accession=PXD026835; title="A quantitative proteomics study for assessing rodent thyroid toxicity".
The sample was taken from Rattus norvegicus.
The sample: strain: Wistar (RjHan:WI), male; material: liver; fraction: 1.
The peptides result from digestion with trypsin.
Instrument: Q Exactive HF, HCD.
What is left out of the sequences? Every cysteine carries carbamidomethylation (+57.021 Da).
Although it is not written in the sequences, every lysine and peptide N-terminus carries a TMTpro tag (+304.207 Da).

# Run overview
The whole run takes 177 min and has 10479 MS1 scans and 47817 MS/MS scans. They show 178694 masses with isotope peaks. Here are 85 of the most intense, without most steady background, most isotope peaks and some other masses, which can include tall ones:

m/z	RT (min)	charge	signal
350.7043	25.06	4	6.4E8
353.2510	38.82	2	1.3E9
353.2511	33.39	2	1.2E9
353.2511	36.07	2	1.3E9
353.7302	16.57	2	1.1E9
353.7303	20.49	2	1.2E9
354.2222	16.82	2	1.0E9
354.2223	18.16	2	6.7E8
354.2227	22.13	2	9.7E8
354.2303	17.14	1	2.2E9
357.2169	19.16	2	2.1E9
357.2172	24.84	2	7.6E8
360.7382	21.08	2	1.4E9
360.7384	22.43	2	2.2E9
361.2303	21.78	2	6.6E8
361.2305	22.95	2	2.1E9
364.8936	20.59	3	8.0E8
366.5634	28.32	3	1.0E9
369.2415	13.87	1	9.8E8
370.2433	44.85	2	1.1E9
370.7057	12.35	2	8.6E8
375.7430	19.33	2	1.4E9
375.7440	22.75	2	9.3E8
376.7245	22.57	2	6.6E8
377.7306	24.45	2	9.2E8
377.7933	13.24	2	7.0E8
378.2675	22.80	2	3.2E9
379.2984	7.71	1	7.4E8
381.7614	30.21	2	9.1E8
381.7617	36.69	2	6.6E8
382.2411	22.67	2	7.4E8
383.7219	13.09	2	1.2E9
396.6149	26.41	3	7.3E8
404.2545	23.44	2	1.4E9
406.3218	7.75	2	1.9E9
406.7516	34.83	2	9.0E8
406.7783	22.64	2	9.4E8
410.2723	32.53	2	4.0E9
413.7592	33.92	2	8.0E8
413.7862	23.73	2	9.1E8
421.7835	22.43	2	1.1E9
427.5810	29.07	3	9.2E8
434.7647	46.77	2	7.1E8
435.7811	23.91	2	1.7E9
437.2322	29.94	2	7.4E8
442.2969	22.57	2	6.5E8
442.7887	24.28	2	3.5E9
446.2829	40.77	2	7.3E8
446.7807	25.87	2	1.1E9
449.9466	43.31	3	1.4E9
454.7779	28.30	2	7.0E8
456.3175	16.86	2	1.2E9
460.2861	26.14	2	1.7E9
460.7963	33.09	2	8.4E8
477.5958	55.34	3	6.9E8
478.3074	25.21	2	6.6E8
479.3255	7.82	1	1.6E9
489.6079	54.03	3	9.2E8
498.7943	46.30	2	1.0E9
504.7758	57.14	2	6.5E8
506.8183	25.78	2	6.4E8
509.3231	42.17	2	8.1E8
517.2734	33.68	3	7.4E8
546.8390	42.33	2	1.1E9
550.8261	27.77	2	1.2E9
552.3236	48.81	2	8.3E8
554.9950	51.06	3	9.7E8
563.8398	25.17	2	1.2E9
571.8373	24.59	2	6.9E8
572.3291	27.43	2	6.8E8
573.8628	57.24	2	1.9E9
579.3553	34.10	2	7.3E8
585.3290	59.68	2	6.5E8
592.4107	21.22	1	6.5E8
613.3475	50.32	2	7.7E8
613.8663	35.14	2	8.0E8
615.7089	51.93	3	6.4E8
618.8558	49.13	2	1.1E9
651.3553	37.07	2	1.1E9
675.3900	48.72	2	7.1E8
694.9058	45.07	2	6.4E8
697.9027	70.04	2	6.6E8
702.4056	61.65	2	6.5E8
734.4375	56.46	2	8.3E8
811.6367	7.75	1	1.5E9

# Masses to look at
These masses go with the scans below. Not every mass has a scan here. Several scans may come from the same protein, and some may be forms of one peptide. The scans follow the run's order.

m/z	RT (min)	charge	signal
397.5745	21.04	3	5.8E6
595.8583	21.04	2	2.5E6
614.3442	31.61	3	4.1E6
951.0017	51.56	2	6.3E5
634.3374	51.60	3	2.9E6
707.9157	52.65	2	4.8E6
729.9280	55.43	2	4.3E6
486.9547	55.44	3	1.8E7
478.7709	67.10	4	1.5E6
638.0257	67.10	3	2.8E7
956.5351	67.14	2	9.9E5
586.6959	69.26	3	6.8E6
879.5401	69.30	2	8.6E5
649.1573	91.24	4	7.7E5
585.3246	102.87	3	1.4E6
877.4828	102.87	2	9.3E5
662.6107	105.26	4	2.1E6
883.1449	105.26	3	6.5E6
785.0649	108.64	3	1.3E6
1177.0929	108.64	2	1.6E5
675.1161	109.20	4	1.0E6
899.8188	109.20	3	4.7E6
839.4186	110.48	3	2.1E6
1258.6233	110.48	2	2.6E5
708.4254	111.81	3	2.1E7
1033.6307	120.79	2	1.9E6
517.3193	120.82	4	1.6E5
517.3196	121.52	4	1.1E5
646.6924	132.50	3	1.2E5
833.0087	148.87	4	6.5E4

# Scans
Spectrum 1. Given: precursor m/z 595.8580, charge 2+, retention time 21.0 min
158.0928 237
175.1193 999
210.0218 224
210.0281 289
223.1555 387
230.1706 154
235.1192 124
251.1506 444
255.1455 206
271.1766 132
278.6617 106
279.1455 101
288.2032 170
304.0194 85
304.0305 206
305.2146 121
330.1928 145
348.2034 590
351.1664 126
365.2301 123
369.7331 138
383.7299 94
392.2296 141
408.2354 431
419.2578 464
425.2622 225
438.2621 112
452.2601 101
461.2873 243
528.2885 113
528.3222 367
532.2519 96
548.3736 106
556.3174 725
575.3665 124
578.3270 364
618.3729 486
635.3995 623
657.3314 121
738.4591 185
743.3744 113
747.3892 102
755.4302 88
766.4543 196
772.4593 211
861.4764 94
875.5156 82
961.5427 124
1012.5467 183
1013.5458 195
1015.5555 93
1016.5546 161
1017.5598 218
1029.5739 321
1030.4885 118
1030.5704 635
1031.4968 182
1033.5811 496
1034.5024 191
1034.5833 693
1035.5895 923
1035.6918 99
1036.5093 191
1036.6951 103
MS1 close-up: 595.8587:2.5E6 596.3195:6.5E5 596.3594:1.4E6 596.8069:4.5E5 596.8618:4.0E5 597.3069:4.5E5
Candidate: NHPLHIR
Confidence: 0.99
Other candidates: none found
From: 2-hydroxyacyl-CoA lyase 2 (Ilvbl, A6K931)
Assignments: y1 175.12 | b2 556.32 | y5 635.40 | internal HPL 348.20 | y5-17 618.37 | b1 419.26 | y3-17 408.24 | a2 528.32 | internal PLHI 461.29 | y1-17 158.09 | y3 425.26 | y6 772.46 | b4 766.45 | a4 738.46 | y2 288.20 | y2-17 271.18 | whole tag 305.21 | b5^2 452.26 | b4^2 383.73 | y6-17 755.43

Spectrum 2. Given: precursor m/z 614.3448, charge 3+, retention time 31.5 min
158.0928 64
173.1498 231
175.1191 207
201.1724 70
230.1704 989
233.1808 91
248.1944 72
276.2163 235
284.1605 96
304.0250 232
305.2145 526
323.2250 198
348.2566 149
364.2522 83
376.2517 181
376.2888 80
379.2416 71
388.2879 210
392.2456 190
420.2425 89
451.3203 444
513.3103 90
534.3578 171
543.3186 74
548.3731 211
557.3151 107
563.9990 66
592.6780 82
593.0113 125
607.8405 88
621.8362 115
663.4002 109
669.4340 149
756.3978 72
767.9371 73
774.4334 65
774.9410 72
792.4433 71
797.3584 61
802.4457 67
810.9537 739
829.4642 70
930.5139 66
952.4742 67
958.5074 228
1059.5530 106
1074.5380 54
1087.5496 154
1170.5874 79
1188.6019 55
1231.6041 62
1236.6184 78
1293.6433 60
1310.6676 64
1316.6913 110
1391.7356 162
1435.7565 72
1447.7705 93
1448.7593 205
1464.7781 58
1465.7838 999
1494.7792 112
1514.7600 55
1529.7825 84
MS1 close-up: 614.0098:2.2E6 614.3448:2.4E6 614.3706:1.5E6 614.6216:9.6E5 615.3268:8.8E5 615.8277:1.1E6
Candidate: SKCEEM[Oxidation]K isolated at M+1
Confidence: 0.60
Other candidates: none found
Assignments: whole tag 305.21 | y1 451.32 | b1 392.25 | y2-64 534.36 | precursor-64^3 isotope 593.01 | b5^2 621.84 | y3-64 663.40 | b4^2 557.32 | a1 364.25 | precursor-64^3 592.68 | y4-64 792.44 | y5-64 952.47

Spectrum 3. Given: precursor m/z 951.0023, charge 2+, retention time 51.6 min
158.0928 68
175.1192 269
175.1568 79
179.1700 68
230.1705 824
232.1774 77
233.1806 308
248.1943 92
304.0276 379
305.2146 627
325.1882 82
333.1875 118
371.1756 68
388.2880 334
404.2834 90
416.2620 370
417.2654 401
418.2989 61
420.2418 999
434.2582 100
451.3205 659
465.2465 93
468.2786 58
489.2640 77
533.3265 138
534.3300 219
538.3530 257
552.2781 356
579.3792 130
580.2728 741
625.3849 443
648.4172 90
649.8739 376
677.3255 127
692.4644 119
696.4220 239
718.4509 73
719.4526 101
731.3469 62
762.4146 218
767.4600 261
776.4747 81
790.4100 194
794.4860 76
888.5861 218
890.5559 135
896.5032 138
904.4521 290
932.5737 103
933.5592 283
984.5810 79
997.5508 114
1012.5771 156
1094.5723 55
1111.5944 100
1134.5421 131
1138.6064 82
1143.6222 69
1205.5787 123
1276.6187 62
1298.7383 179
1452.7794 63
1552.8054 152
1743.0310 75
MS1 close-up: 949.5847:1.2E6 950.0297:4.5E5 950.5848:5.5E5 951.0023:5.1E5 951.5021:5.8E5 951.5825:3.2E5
Candidate: DCPLNTEAASSK
Confidence: 0.99
Other candidates: none found
From: AP-1 complex subunit beta-1 (Ap1b1, P52303)
Assignments: b1 420.24 | b2 580.27 | y1 451.32 | whole tag 305.21 | y3 625.38 | a2 552.28 | b5 904.45 | y5 767.46 | y2 538.35 | y4 696.42 | a4 762.41 | b4 790.41 | y6 896.50 | b7 1134.54 | b3 677.33 | b8 1205.58 | y7 997.55 | y8 1111.59 | internal PLN 325.19 | internal CPL 371.18 | b9 1276.62 | y8-17 1094.57

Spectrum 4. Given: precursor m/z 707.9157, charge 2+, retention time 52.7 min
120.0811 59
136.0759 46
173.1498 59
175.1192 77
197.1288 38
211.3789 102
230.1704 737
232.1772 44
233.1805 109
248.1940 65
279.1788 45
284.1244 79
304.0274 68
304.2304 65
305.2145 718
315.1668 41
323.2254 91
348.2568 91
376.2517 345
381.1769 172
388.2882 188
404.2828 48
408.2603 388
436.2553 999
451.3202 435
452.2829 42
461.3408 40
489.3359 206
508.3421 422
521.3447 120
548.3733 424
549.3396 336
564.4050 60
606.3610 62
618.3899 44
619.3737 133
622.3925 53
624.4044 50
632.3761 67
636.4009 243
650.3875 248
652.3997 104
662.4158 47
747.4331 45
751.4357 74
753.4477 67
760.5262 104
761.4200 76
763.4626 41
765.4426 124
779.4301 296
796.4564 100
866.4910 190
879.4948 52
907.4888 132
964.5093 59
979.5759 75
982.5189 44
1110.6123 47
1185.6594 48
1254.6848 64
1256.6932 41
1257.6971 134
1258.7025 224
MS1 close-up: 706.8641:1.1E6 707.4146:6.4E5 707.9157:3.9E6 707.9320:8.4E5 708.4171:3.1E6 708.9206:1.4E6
Candidate: MLTEQGK
Confidence: 0.99
Other candidates: none found
From: proton-translocating NAD(P)(+) transhydrogenase (Nnt, A0A8I6A0P0)
Assignments: b1 436.26 | whole tag 305.21 | y1 451.32 | y2 508.34 | a1 408.26 | b2 549.34 | b4 779.43 | b3 650.39 | y3 636.40 | y5 866.49 | y3-17 619.37 | b5 907.49 | y4 765.44 | a2 521.34 | b4-18 761.42 | y6 979.58 | a4 751.44 | b3-18 632.38 | b6 964.51 | a3 622.39 | a5 879.49 | y4-18 747.43 | y3-18 618.39

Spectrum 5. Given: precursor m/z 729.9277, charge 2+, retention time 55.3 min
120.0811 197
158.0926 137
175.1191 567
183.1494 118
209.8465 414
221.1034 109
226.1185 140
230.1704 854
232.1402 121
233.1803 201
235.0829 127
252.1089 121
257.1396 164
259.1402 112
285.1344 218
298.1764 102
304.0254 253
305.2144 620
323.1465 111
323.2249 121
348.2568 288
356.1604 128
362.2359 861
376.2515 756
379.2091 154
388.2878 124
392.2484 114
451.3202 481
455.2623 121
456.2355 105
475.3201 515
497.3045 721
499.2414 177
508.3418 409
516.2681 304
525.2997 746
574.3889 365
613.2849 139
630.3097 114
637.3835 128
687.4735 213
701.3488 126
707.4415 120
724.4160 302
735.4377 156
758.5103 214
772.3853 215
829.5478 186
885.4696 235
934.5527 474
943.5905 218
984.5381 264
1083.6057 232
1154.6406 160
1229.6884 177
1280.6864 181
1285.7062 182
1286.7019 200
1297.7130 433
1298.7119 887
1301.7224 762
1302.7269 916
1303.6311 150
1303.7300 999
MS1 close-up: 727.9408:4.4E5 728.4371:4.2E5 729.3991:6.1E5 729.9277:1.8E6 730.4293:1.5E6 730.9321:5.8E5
Candidate: AVVLAANHFGR
Confidence: 0.99
Other candidates: none found
From: proton-translocating NAD(P)(+) transhydrogenase (Nnt, A0A8I6A0P0)
Assignments: b1 376.25 | whole tag 305.21 | y1 175.12 | b2 475.32 | b3 574.39 | y4 516.27 | a1 348.26 | y9 984.54 | y8 885.47 | y10 1083.61 | b7 943.59 | y7 772.39 | b5 758.51 | b4 687.47 | imm. F 120.08 | b6 829.55 | y4-17 499.24 | y3 379.21 | y5-17 613.28 | y1-17 158.09 | y6 701.35 | y2 232.14 | y5 630.31 | internal ANH 323.15

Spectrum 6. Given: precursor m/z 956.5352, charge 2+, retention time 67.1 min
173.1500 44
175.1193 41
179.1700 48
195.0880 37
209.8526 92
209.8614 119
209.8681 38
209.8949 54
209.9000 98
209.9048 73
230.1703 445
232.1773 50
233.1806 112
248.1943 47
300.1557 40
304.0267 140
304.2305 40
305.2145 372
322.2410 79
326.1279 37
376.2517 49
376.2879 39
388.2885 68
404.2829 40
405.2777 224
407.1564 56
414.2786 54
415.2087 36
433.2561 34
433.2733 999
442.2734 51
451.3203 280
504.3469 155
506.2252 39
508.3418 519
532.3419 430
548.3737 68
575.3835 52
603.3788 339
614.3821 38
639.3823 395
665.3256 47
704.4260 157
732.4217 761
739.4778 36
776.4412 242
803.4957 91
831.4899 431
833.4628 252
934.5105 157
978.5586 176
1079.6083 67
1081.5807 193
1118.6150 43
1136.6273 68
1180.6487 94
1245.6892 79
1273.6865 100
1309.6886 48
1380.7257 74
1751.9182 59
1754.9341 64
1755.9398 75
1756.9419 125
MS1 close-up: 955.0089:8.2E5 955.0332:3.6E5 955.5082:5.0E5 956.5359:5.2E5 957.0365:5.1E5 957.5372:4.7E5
Candidate: QVAEVFTGHMGK
Confidence: 0.99
Other candidates: none found
From: ATP synthase F(1) complex catalytic subunit beta, mitochondrial (Atp5f1b, P10719)
Assignments: b1 433.27 | b4 732.42 | y2 508.34 | b5 831.49 | b2 532.34 | y3 639.38 | whole tag 305.21 | b3 603.38 | y1 451.32 | y5 833.46 | y4 776.44 | a1 405.28 | y7 1081.58 | b6 978.56 | a4 704.43 | y6 934.51 | a2 504.35 | b9 1273.69 | y8 1180.65 | a5 803.50 | a9 1245.69 | y10 1380.73 | b8 1136.63 | b7 1079.61 | a3 575.38 | y9 1309.69 | b8-18 1118.62 | internal VAE 300.16 | internal GH 195.09 | internal GHM 326.13

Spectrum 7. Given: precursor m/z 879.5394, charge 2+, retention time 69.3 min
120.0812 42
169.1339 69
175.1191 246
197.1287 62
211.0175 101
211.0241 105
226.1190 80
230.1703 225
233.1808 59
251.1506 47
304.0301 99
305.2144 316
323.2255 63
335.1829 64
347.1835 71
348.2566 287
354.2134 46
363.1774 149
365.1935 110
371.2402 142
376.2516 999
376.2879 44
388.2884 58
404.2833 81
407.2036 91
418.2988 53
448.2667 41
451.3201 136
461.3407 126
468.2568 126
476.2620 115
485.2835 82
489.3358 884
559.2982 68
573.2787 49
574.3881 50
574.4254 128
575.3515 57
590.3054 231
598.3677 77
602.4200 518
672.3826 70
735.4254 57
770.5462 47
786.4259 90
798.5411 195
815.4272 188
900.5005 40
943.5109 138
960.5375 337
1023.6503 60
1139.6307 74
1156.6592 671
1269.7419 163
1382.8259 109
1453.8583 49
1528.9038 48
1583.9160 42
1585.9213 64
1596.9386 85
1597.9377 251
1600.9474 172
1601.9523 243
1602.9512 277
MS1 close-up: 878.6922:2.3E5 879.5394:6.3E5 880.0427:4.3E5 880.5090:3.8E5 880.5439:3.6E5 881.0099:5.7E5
Candidate: ALLPVPQHLNPVR
Confidence: 0.99
Other candidates: none found
From: 2-hydroxyacyl-CoA lyase 2 (Ilvbl, A6K931)
Assignments: b1 376.25 | b2 489.34 | y10 1156.66 | b3 602.42 | y8 960.54 | whole tag 305.21 | a1 348.26 | y1 175.12 | internal PQHLN 590.31 | b5 798.54 | y11 1269.74 | internal PQH 363.18 | y3 371.24 | y8-17 943.51 | a3 574.43 | y4-17 468.26 | a2 461.34 | internal PQHL 476.26 | internal HLN 365.19 | y12 1382.83 | y4 485.28 | internal PQ 226.12 | y5 598.37 | y10-17 1139.63 | internal PVPQHL 672.38 | internal PV-28 169.13 | internal PVPQH 559.30 | internal PV 197.13 | b7 1023.65 | y6 735.43 | a5 770.55 | internal HL 251.15 | y3-17 354.21

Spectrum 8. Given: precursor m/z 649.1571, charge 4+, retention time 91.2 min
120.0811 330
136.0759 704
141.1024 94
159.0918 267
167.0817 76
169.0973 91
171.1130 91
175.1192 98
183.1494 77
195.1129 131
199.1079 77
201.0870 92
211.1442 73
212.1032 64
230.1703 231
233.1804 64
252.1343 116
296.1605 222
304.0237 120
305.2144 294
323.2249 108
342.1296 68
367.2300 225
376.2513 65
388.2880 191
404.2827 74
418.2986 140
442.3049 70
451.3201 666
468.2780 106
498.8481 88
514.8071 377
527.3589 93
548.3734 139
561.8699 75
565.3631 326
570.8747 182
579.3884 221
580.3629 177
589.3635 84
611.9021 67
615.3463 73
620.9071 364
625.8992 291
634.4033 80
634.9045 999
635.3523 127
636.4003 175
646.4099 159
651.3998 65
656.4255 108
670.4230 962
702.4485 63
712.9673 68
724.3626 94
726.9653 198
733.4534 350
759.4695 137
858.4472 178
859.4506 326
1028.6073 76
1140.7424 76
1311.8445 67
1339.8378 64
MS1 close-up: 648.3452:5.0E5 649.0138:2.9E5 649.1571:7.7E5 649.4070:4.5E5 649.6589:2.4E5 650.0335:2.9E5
Candidate: RPLLVLGSQALLPPTPANK
Confidence: 0.99
Other candidates: none found
From: 2-hydroxyacyl-CoA lyase 2 (Ilvbl, A6K931)
Assignments: b9^2 634.90 | b10^2 670.42 | y1 451.32 | y7^2 514.81 | y4 733.45 | y2 565.36 | whole tag 305.21 | b9-18^2 625.90 | y4^2 367.23 | internal PPT 296.16 | b11^2 726.97 | b8^2 570.87 | y3 636.40 | internal PP 195.11 | internal PA-28 141.10 | b7^2 527.36 | internal LG 171.11 | internal PA 169.10 | b6^2 498.85 | internal PT 199.11 | internal PL-28 183.15 | y7 1028.61 | b8 1140.74 | b8-18^2 561.87 | internal PL 211.14 | b5^2 442.30 | a10 1311.84 | b10 1339.84

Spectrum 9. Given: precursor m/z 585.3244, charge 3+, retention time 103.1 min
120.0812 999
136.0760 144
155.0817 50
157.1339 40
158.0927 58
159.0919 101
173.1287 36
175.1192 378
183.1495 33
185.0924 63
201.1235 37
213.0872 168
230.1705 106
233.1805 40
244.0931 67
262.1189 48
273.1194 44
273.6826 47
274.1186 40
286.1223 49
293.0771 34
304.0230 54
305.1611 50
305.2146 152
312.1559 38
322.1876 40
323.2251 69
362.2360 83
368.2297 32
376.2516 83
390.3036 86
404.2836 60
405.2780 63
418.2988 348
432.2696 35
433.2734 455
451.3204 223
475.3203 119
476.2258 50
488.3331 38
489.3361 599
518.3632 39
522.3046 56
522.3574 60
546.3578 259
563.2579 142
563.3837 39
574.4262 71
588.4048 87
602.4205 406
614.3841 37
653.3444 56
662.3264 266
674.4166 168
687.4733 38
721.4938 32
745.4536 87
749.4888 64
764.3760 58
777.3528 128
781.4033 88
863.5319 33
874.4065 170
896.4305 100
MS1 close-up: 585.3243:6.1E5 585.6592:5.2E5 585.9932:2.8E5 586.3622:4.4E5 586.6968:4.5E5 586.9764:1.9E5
Candidate: GALQAIDQMSLFR
Confidence: 0.99
Other candidates: none found
From: 2-hydroxyacyl-CoA lyase 2 (Ilvbl, A6K931)
Assignments: imm. F 120.08 | b2 433.27 | y1 175.12 | b3 546.36 | b4 674.42 | whole tag 305.21 | y7 896.43 | y6 781.40 | b5 745.45 | b1 362.24 | a2 405.28 | y6-17 764.38 | y1-17 158.09 | y4 522.30 | y5 653.34 | y2-17 305.16 | y2 322.19 | a3 518.36

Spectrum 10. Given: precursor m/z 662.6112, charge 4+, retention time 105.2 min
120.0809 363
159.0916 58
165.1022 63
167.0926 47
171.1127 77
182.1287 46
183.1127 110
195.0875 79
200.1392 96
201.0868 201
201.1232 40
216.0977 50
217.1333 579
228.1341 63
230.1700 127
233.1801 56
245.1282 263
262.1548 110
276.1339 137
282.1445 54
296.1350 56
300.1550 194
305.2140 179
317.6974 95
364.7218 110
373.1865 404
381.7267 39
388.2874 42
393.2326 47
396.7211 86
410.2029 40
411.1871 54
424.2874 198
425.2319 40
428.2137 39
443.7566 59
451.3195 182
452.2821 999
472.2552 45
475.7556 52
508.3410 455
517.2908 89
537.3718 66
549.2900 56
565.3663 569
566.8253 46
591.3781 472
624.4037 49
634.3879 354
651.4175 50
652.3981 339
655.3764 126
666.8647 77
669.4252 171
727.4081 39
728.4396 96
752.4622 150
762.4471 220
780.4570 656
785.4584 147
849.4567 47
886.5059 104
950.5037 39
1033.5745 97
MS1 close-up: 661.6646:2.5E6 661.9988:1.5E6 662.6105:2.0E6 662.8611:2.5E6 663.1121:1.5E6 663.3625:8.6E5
Candidate: FLSQPFQVAEVFTGHM[Oxidation]GK
Confidence: 0.99
Other candidates: none found
From: ATP synthase F(1) complex catalytic subunit beta, mitochondrial (Atp5f1b, P10719)
Assignments: b1 452.28 | b4 780.46 | internal PF-28 217.13 | b2 565.37 | y3-64 591.38 | y2 508.34 | internal QPF 373.19 | imm. F 120.08 | b3-18 634.39 | b3 652.40 | internal PF 245.13 | b4-18 762.45 | internal AE 201.09 | a1 424.29 | internal VAE 300.16 | y1 451.32 | whole tag 305.21 | a4 752.46 | y5-64 785.46 | internal FQ 276.13 | y3 655.38 | y4-64^2 364.72 | internal LS-18 183.11 | y6-64 886.51 | y7-64 1033.57 | y4-64 728.44 | internal QV-28 200.14 | y7-64^2 517.29 | y4^2 396.72 | internal GH 195.09 | internal VA 171.11 | a2 537.37 | internal QV 228.13 | y6-64^2 443.76 | internal TGH 296.14 | y7^2 549.29 | internal VAE-18 282.14 | y6^2 475.76 | internal SQ 216.10 | a3 624.40 | internal GH-28 167.09 | y5 849.46 | y5-64^2 393.23 | internal PFQV 472.26 | internal LS 201.12 | y5^2 425.23 | y6 950.50 | internal QVAE 428.21

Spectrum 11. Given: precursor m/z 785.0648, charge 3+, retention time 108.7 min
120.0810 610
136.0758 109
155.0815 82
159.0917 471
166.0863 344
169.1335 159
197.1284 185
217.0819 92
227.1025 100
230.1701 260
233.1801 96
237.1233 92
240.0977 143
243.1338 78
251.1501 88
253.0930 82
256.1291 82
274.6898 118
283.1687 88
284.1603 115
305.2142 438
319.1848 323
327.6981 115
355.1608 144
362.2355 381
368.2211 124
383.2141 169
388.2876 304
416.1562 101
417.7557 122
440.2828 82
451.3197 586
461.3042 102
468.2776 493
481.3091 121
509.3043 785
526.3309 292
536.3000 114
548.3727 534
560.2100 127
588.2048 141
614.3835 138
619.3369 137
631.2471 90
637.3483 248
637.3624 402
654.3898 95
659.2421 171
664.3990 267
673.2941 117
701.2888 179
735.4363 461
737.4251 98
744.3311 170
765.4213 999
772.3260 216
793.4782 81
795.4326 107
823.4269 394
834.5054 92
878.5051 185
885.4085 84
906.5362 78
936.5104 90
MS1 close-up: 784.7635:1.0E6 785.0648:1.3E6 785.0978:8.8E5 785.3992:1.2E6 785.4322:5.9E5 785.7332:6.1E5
Candidate: GFQQILAGDYDHLPEQAF
Confidence: 0.90
Other candidates: none found
From: ATP synthase F(1) complex catalytic subunit beta, mitochondrial (Atp5f1b, P10719)
Assignments: b4 765.42 | b2 509.30 | imm. F 120.08 | whole tag 305.21 | b3 637.36 | b1 362.24 | y1 166.09 | b5 878.51 | internal PEQ 355.16 | a2 481.31 | y12-17^2 673.29 | imm. Y 136.08 | internal YDH 416.16 | a4 737.43 | y2 237.12

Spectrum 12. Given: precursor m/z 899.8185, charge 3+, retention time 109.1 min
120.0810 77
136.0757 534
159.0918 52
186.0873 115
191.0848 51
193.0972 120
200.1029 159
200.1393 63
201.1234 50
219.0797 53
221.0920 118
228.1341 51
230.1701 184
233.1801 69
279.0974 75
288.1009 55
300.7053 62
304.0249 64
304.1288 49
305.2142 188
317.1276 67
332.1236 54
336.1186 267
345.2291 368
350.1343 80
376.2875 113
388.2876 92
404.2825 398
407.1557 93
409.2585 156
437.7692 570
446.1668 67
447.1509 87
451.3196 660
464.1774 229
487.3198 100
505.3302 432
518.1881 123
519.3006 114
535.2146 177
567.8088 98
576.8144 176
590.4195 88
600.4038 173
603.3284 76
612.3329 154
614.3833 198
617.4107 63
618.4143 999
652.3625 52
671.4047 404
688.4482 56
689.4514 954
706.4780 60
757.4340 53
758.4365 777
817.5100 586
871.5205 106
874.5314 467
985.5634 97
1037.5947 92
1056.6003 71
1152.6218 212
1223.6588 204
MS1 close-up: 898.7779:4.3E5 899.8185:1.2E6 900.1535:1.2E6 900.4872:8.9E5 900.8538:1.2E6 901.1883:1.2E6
Candidate: VTIAQGYDALSSMANISGYK
Confidence: 0.99
Other candidates: none found
From: proton-translocating NAD(P)(+) transhydrogenase (Nnt, A0A8I6A0P0)
Assignments: b3 618.41 | b4 689.45 | y4 758.44 | y1 451.32 | b5 817.51 | imm. Y 136.08 | b6 874.53 | b2 505.33 | y3 671.40 | b1 404.28 | internal GYD 336.12 | internal QGYD 464.18 | b8 1152.62 | b9 1223.66 | y2 614.38 | whole tag 305.21 | b3-18 600.40 | internal AQ 200.10 | internal GY-28 193.10 | internal GY 221.09 | internal QG 186.09 | a1 376.29 | y5 871.52 | b2-18 487.32 | y6 985.56 | internal GYDA 407.16 | b7 1037.59 | a3 590.42 | internal YDA 350.13 | internal YD 279.10 | y7 1056.60 | internal MAN 317.13 | internal NI-28 200.14 | internal SM 219.08 | internal NI 228.13 | internal SM-28 191.08 | internal LS 201.12

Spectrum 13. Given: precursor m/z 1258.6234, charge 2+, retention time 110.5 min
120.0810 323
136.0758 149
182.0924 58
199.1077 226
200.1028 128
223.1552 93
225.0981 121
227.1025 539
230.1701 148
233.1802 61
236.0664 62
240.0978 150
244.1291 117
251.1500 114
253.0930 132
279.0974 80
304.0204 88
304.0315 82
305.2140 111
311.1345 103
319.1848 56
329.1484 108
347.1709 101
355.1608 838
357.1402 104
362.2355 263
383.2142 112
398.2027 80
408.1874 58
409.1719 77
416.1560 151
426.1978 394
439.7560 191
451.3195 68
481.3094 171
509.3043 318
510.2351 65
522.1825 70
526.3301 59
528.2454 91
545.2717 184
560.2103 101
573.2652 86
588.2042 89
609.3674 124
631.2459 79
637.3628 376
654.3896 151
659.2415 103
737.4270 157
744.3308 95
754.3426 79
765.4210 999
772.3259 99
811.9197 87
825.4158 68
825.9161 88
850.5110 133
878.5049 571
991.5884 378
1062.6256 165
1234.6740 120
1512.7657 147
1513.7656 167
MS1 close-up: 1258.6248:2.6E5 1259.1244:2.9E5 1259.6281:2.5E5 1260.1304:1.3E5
Relative to scan 11, the neutral mass is about 163.06 Da heavier. Shared peaks include scan 11's b1, b2, b3, b4 and b5. Shifted by that mass: that scan's y1 to 329.15 (y2 here).
Candidate: GFQQILAGDYDHLPEQAFY
Confidence: 0.99
Other candidates: none found
From: ATP synthase F(1) complex catalytic subunit beta, mitochondrial (Atp5f1b, P10719)
Assignments: b4 765.42 | internal PEQ 355.16 | b5 878.50 | internal PE 227.10 | internal PEQA 426.20 | b6 991.59 | b3 637.36 | imm. F 120.08 | b2 509.30 | b1 362.24 | internal PE-28 199.11 | a2 481.31 | b11 isotope 1513.77 | b7 1062.63 | a4 737.43 | internal YDH 416.16 | imm. Y 136.08 | b11 1512.77 | a5 850.51 | internal DH 253.09 | internal QA 200.10 | a3 609.37 | internal DH-28 225.10 | b9 1234.67 | internal HL 251.15 | whole tag 305.21 | y2 329.15 | internal QAF 347.17 | internal HL-28 223.16 | y4 528.25 | b12^2 isotope 825.92 | internal PEQAF 573.27 | internal DY 279.10 | y6 754.34 | b12^2 825.42 | y4-18 510.24

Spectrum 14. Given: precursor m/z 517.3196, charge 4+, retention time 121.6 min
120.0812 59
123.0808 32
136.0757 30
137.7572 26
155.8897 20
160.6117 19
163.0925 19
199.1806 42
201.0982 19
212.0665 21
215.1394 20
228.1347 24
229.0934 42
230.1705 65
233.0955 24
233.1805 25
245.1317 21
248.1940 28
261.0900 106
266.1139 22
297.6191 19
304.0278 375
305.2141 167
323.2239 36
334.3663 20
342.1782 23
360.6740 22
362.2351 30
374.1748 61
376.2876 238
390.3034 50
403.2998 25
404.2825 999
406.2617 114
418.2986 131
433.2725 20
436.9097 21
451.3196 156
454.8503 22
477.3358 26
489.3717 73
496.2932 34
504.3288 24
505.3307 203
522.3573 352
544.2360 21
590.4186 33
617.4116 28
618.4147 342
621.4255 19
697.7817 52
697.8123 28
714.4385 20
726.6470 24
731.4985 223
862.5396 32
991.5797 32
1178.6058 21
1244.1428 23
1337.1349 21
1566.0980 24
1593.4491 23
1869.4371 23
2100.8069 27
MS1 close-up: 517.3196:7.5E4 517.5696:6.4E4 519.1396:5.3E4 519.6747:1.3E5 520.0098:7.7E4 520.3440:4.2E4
Candidate: TVLIMELINNVAK
Confidence: 0.99
Other candidates: none found
From: ATP synthase F(1) complex catalytic subunit beta, mitochondrial (Atp5f1b, P10719)
Assignments: y2 522.36 | b3 618.41 | b4 731.50 | b2 505.33 | whole tag 305.21 | y1 451.32 | b1 406.26 | internal IME 374.17 | a3 590.42 | b5 862.54 | b6 991.58 | a2 477.34 | internal INN 342.18 | y3 621.43

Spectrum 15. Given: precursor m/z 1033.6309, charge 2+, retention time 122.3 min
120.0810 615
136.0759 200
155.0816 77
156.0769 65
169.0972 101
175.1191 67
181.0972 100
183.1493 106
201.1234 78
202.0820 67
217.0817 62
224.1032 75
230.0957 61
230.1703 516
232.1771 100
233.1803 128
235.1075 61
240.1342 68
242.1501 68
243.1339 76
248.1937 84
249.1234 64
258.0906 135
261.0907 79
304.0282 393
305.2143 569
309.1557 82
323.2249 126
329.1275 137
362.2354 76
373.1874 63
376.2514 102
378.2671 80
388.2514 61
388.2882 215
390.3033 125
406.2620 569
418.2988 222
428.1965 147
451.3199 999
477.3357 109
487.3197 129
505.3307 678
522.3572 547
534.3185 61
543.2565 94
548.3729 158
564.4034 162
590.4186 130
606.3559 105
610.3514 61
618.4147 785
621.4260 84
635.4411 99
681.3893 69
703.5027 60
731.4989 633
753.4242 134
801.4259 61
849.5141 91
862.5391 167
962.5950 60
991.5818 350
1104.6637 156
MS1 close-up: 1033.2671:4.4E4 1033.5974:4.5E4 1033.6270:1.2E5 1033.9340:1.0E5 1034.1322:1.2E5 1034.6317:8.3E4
Same neutral mass as scan 14, in a different charge state. Recurring here: scan 14's b2, b3, b4, b5, b6, y1, y2 and y3.
Candidate: TVLIMELINNVAK
Confidence: 0.99
Other candidates: none found
From: ATP synthase F(1) complex catalytic subunit beta, mitochondrial (Atp5f1b, P10719)
Assignments: y1 451.32 | b3 618.41 | b2 505.33 | b4 731.50 | whole tag 305.21 | b1 406.26 | y2 522.36 | b6 991.58 | b5 862.54 | b7 1104.66 | a3 590.42 | b2-18 487.32 | a2 477.34 | y5 849.51 | y3 621.43 | a1 378.27 | internal ME 261.09 | internal EL 243.13 | a4 703.50 | y6 962.60

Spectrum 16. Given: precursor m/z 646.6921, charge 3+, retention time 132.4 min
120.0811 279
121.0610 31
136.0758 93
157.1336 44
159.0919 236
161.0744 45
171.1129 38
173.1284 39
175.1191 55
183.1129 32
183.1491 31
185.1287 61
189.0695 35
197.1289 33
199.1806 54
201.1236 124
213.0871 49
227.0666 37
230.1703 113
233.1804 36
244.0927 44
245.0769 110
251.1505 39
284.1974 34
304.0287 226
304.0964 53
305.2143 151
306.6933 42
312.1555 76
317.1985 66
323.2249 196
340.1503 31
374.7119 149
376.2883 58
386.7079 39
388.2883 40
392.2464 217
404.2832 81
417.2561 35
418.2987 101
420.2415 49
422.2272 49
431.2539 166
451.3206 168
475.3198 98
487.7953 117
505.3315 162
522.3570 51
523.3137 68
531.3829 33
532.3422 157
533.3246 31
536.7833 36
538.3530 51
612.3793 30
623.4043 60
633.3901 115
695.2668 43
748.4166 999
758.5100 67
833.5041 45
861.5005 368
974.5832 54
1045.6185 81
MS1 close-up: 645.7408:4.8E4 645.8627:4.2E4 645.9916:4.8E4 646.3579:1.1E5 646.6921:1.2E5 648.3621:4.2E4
Candidate: SLQDIIAILGM[Oxidation]DELS
Confidence: 0.90
Other candidates: none found
From: ATP synthase F(1) complex catalytic subunit beta, mitochondrial (Atp5f1b, P10719)
Assignments: b4 748.42 | b5 861.50 | b1 392.25 | b2 505.33 | whole tag 305.21 | y2-18 201.12 | b3 633.39 | b7 1045.62 | b6 974.58 | a5 833.50 | internal ILG 284.20

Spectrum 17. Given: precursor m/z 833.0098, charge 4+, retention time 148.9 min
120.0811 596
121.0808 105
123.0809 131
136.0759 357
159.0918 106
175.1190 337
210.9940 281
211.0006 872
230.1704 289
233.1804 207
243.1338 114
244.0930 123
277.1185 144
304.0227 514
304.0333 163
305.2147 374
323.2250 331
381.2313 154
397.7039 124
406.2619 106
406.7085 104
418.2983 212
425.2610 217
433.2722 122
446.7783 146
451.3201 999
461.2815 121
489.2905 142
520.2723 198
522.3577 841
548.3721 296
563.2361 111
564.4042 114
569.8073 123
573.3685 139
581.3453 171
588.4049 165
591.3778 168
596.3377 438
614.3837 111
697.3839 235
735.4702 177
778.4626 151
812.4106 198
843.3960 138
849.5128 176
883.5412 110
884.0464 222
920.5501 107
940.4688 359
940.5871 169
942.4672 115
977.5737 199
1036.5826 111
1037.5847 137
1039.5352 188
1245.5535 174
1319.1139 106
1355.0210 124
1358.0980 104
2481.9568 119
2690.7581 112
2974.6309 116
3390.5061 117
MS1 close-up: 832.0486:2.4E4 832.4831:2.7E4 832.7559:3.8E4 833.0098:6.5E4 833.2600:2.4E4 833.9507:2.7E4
Candidate: IGLFGGAGVGKTVLIMELINNVAK isolated at M+2
Confidence: 0.85
Other candidates: none found
From: ATP synthase F(1) complex catalytic subunit beta, mitochondrial (Atp5f1b, P10719)
Assignments: y1 451.32 | y2 522.36 | imm. F 120.08 | whole tag 305.21 | b13^2 isotope 884.05 | y5^2 425.26 | b1 418.30 | b8 977.57 | b4 735.47 | b6 849.51 | internal GKT 591.38 | b3 588.40 | internal GKT-18 573.37 | b13^2 883.54 | b7 920.55

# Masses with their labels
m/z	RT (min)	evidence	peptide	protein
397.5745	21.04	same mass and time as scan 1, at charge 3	NHPLHIR	Ilvbl
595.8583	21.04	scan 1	NHPLHIR	Ilvbl
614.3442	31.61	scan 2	SKCEEM[Oxidation]K isolated at M+1 (uncertain)	-
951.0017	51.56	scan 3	DCPLNTEAASSK	Ap1b1
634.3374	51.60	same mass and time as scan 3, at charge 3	DCPLNTEAASSK	Ap1b1
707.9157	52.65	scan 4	MLTEQGK	Nnt
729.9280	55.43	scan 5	AVVLAANHFGR	Nnt
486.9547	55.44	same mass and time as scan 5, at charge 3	AVVLAANHFGR	Nnt
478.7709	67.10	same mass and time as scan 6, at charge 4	QVAEVFTGHMGK	Atp5f1b
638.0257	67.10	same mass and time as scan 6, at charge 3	QVAEVFTGHMGK	Atp5f1b
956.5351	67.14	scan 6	QVAEVFTGHMGK	Atp5f1b
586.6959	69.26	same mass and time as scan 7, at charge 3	ALLPVPQHLNPVR	Ilvbl
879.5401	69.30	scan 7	ALLPVPQHLNPVR	Ilvbl
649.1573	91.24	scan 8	RPLLVLGSQALLPPTPANK	Ilvbl
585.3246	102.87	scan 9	GALQAIDQMSLFR	Ilvbl
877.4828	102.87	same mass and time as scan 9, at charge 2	GALQAIDQMSLFR	Ilvbl
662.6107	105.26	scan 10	FLSQPFQVAEVFTGHM[Oxidation]GK	Atp5f1b
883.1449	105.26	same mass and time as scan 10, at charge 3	FLSQPFQVAEVFTGHM[Oxidation]GK	Atp5f1b
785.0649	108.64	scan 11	GFQQILAGDYDHLPEQAF	Atp5f1b
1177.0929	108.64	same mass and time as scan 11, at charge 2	GFQQILAGDYDHLPEQAF	Atp5f1b
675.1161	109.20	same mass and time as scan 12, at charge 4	VTIAQGYDALSSMANISGYK	Nnt
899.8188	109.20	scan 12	VTIAQGYDALSSMANISGYK	Nnt
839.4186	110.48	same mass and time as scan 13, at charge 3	GFQQILAGDYDHLPEQAFY	Atp5f1b
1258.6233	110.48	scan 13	GFQQILAGDYDHLPEQAFY	Atp5f1b
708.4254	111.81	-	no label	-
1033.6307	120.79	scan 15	TVLIMELINNVAK	Atp5f1b
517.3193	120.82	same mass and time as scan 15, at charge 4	TVLIMELINNVAK	Atp5f1b
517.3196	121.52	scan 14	TVLIMELINNVAK	Atp5f1b
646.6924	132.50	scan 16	SLQDIIAILGM[Oxidation]DELS	Atp5f1b
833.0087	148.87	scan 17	IGLFGGAGVGKTVLIMELINNVAK isolated at M+2	Atp5f1b

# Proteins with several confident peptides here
- Scans 1, 7, 8 and 9: 4 peptides of 2-hydroxyacyl-CoA lyase 2 (Ilvbl, A6K931). These scans cover residues 198-210, 325-343, 368-374 and 477-489 of its 672 residues.
- Scans 4, 5 and 12: 3 peptides of proton-translocating NAD(P)(+) transhydrogenase (Nnt, A0A8I6A0P0). These scans cover residues 238-268 and 1005-1011 of its 1141 residues.
- Scans 6, 10, 11, 13, 14, 15, 16 and 17: 7 peptides of ATP synthase F(1) complex catalytic subunit beta, mitochondrial (Atp5f1b, P10719). These scans cover residues 202-225, 433-447, 463-480 and 490-508 of its 529 residues.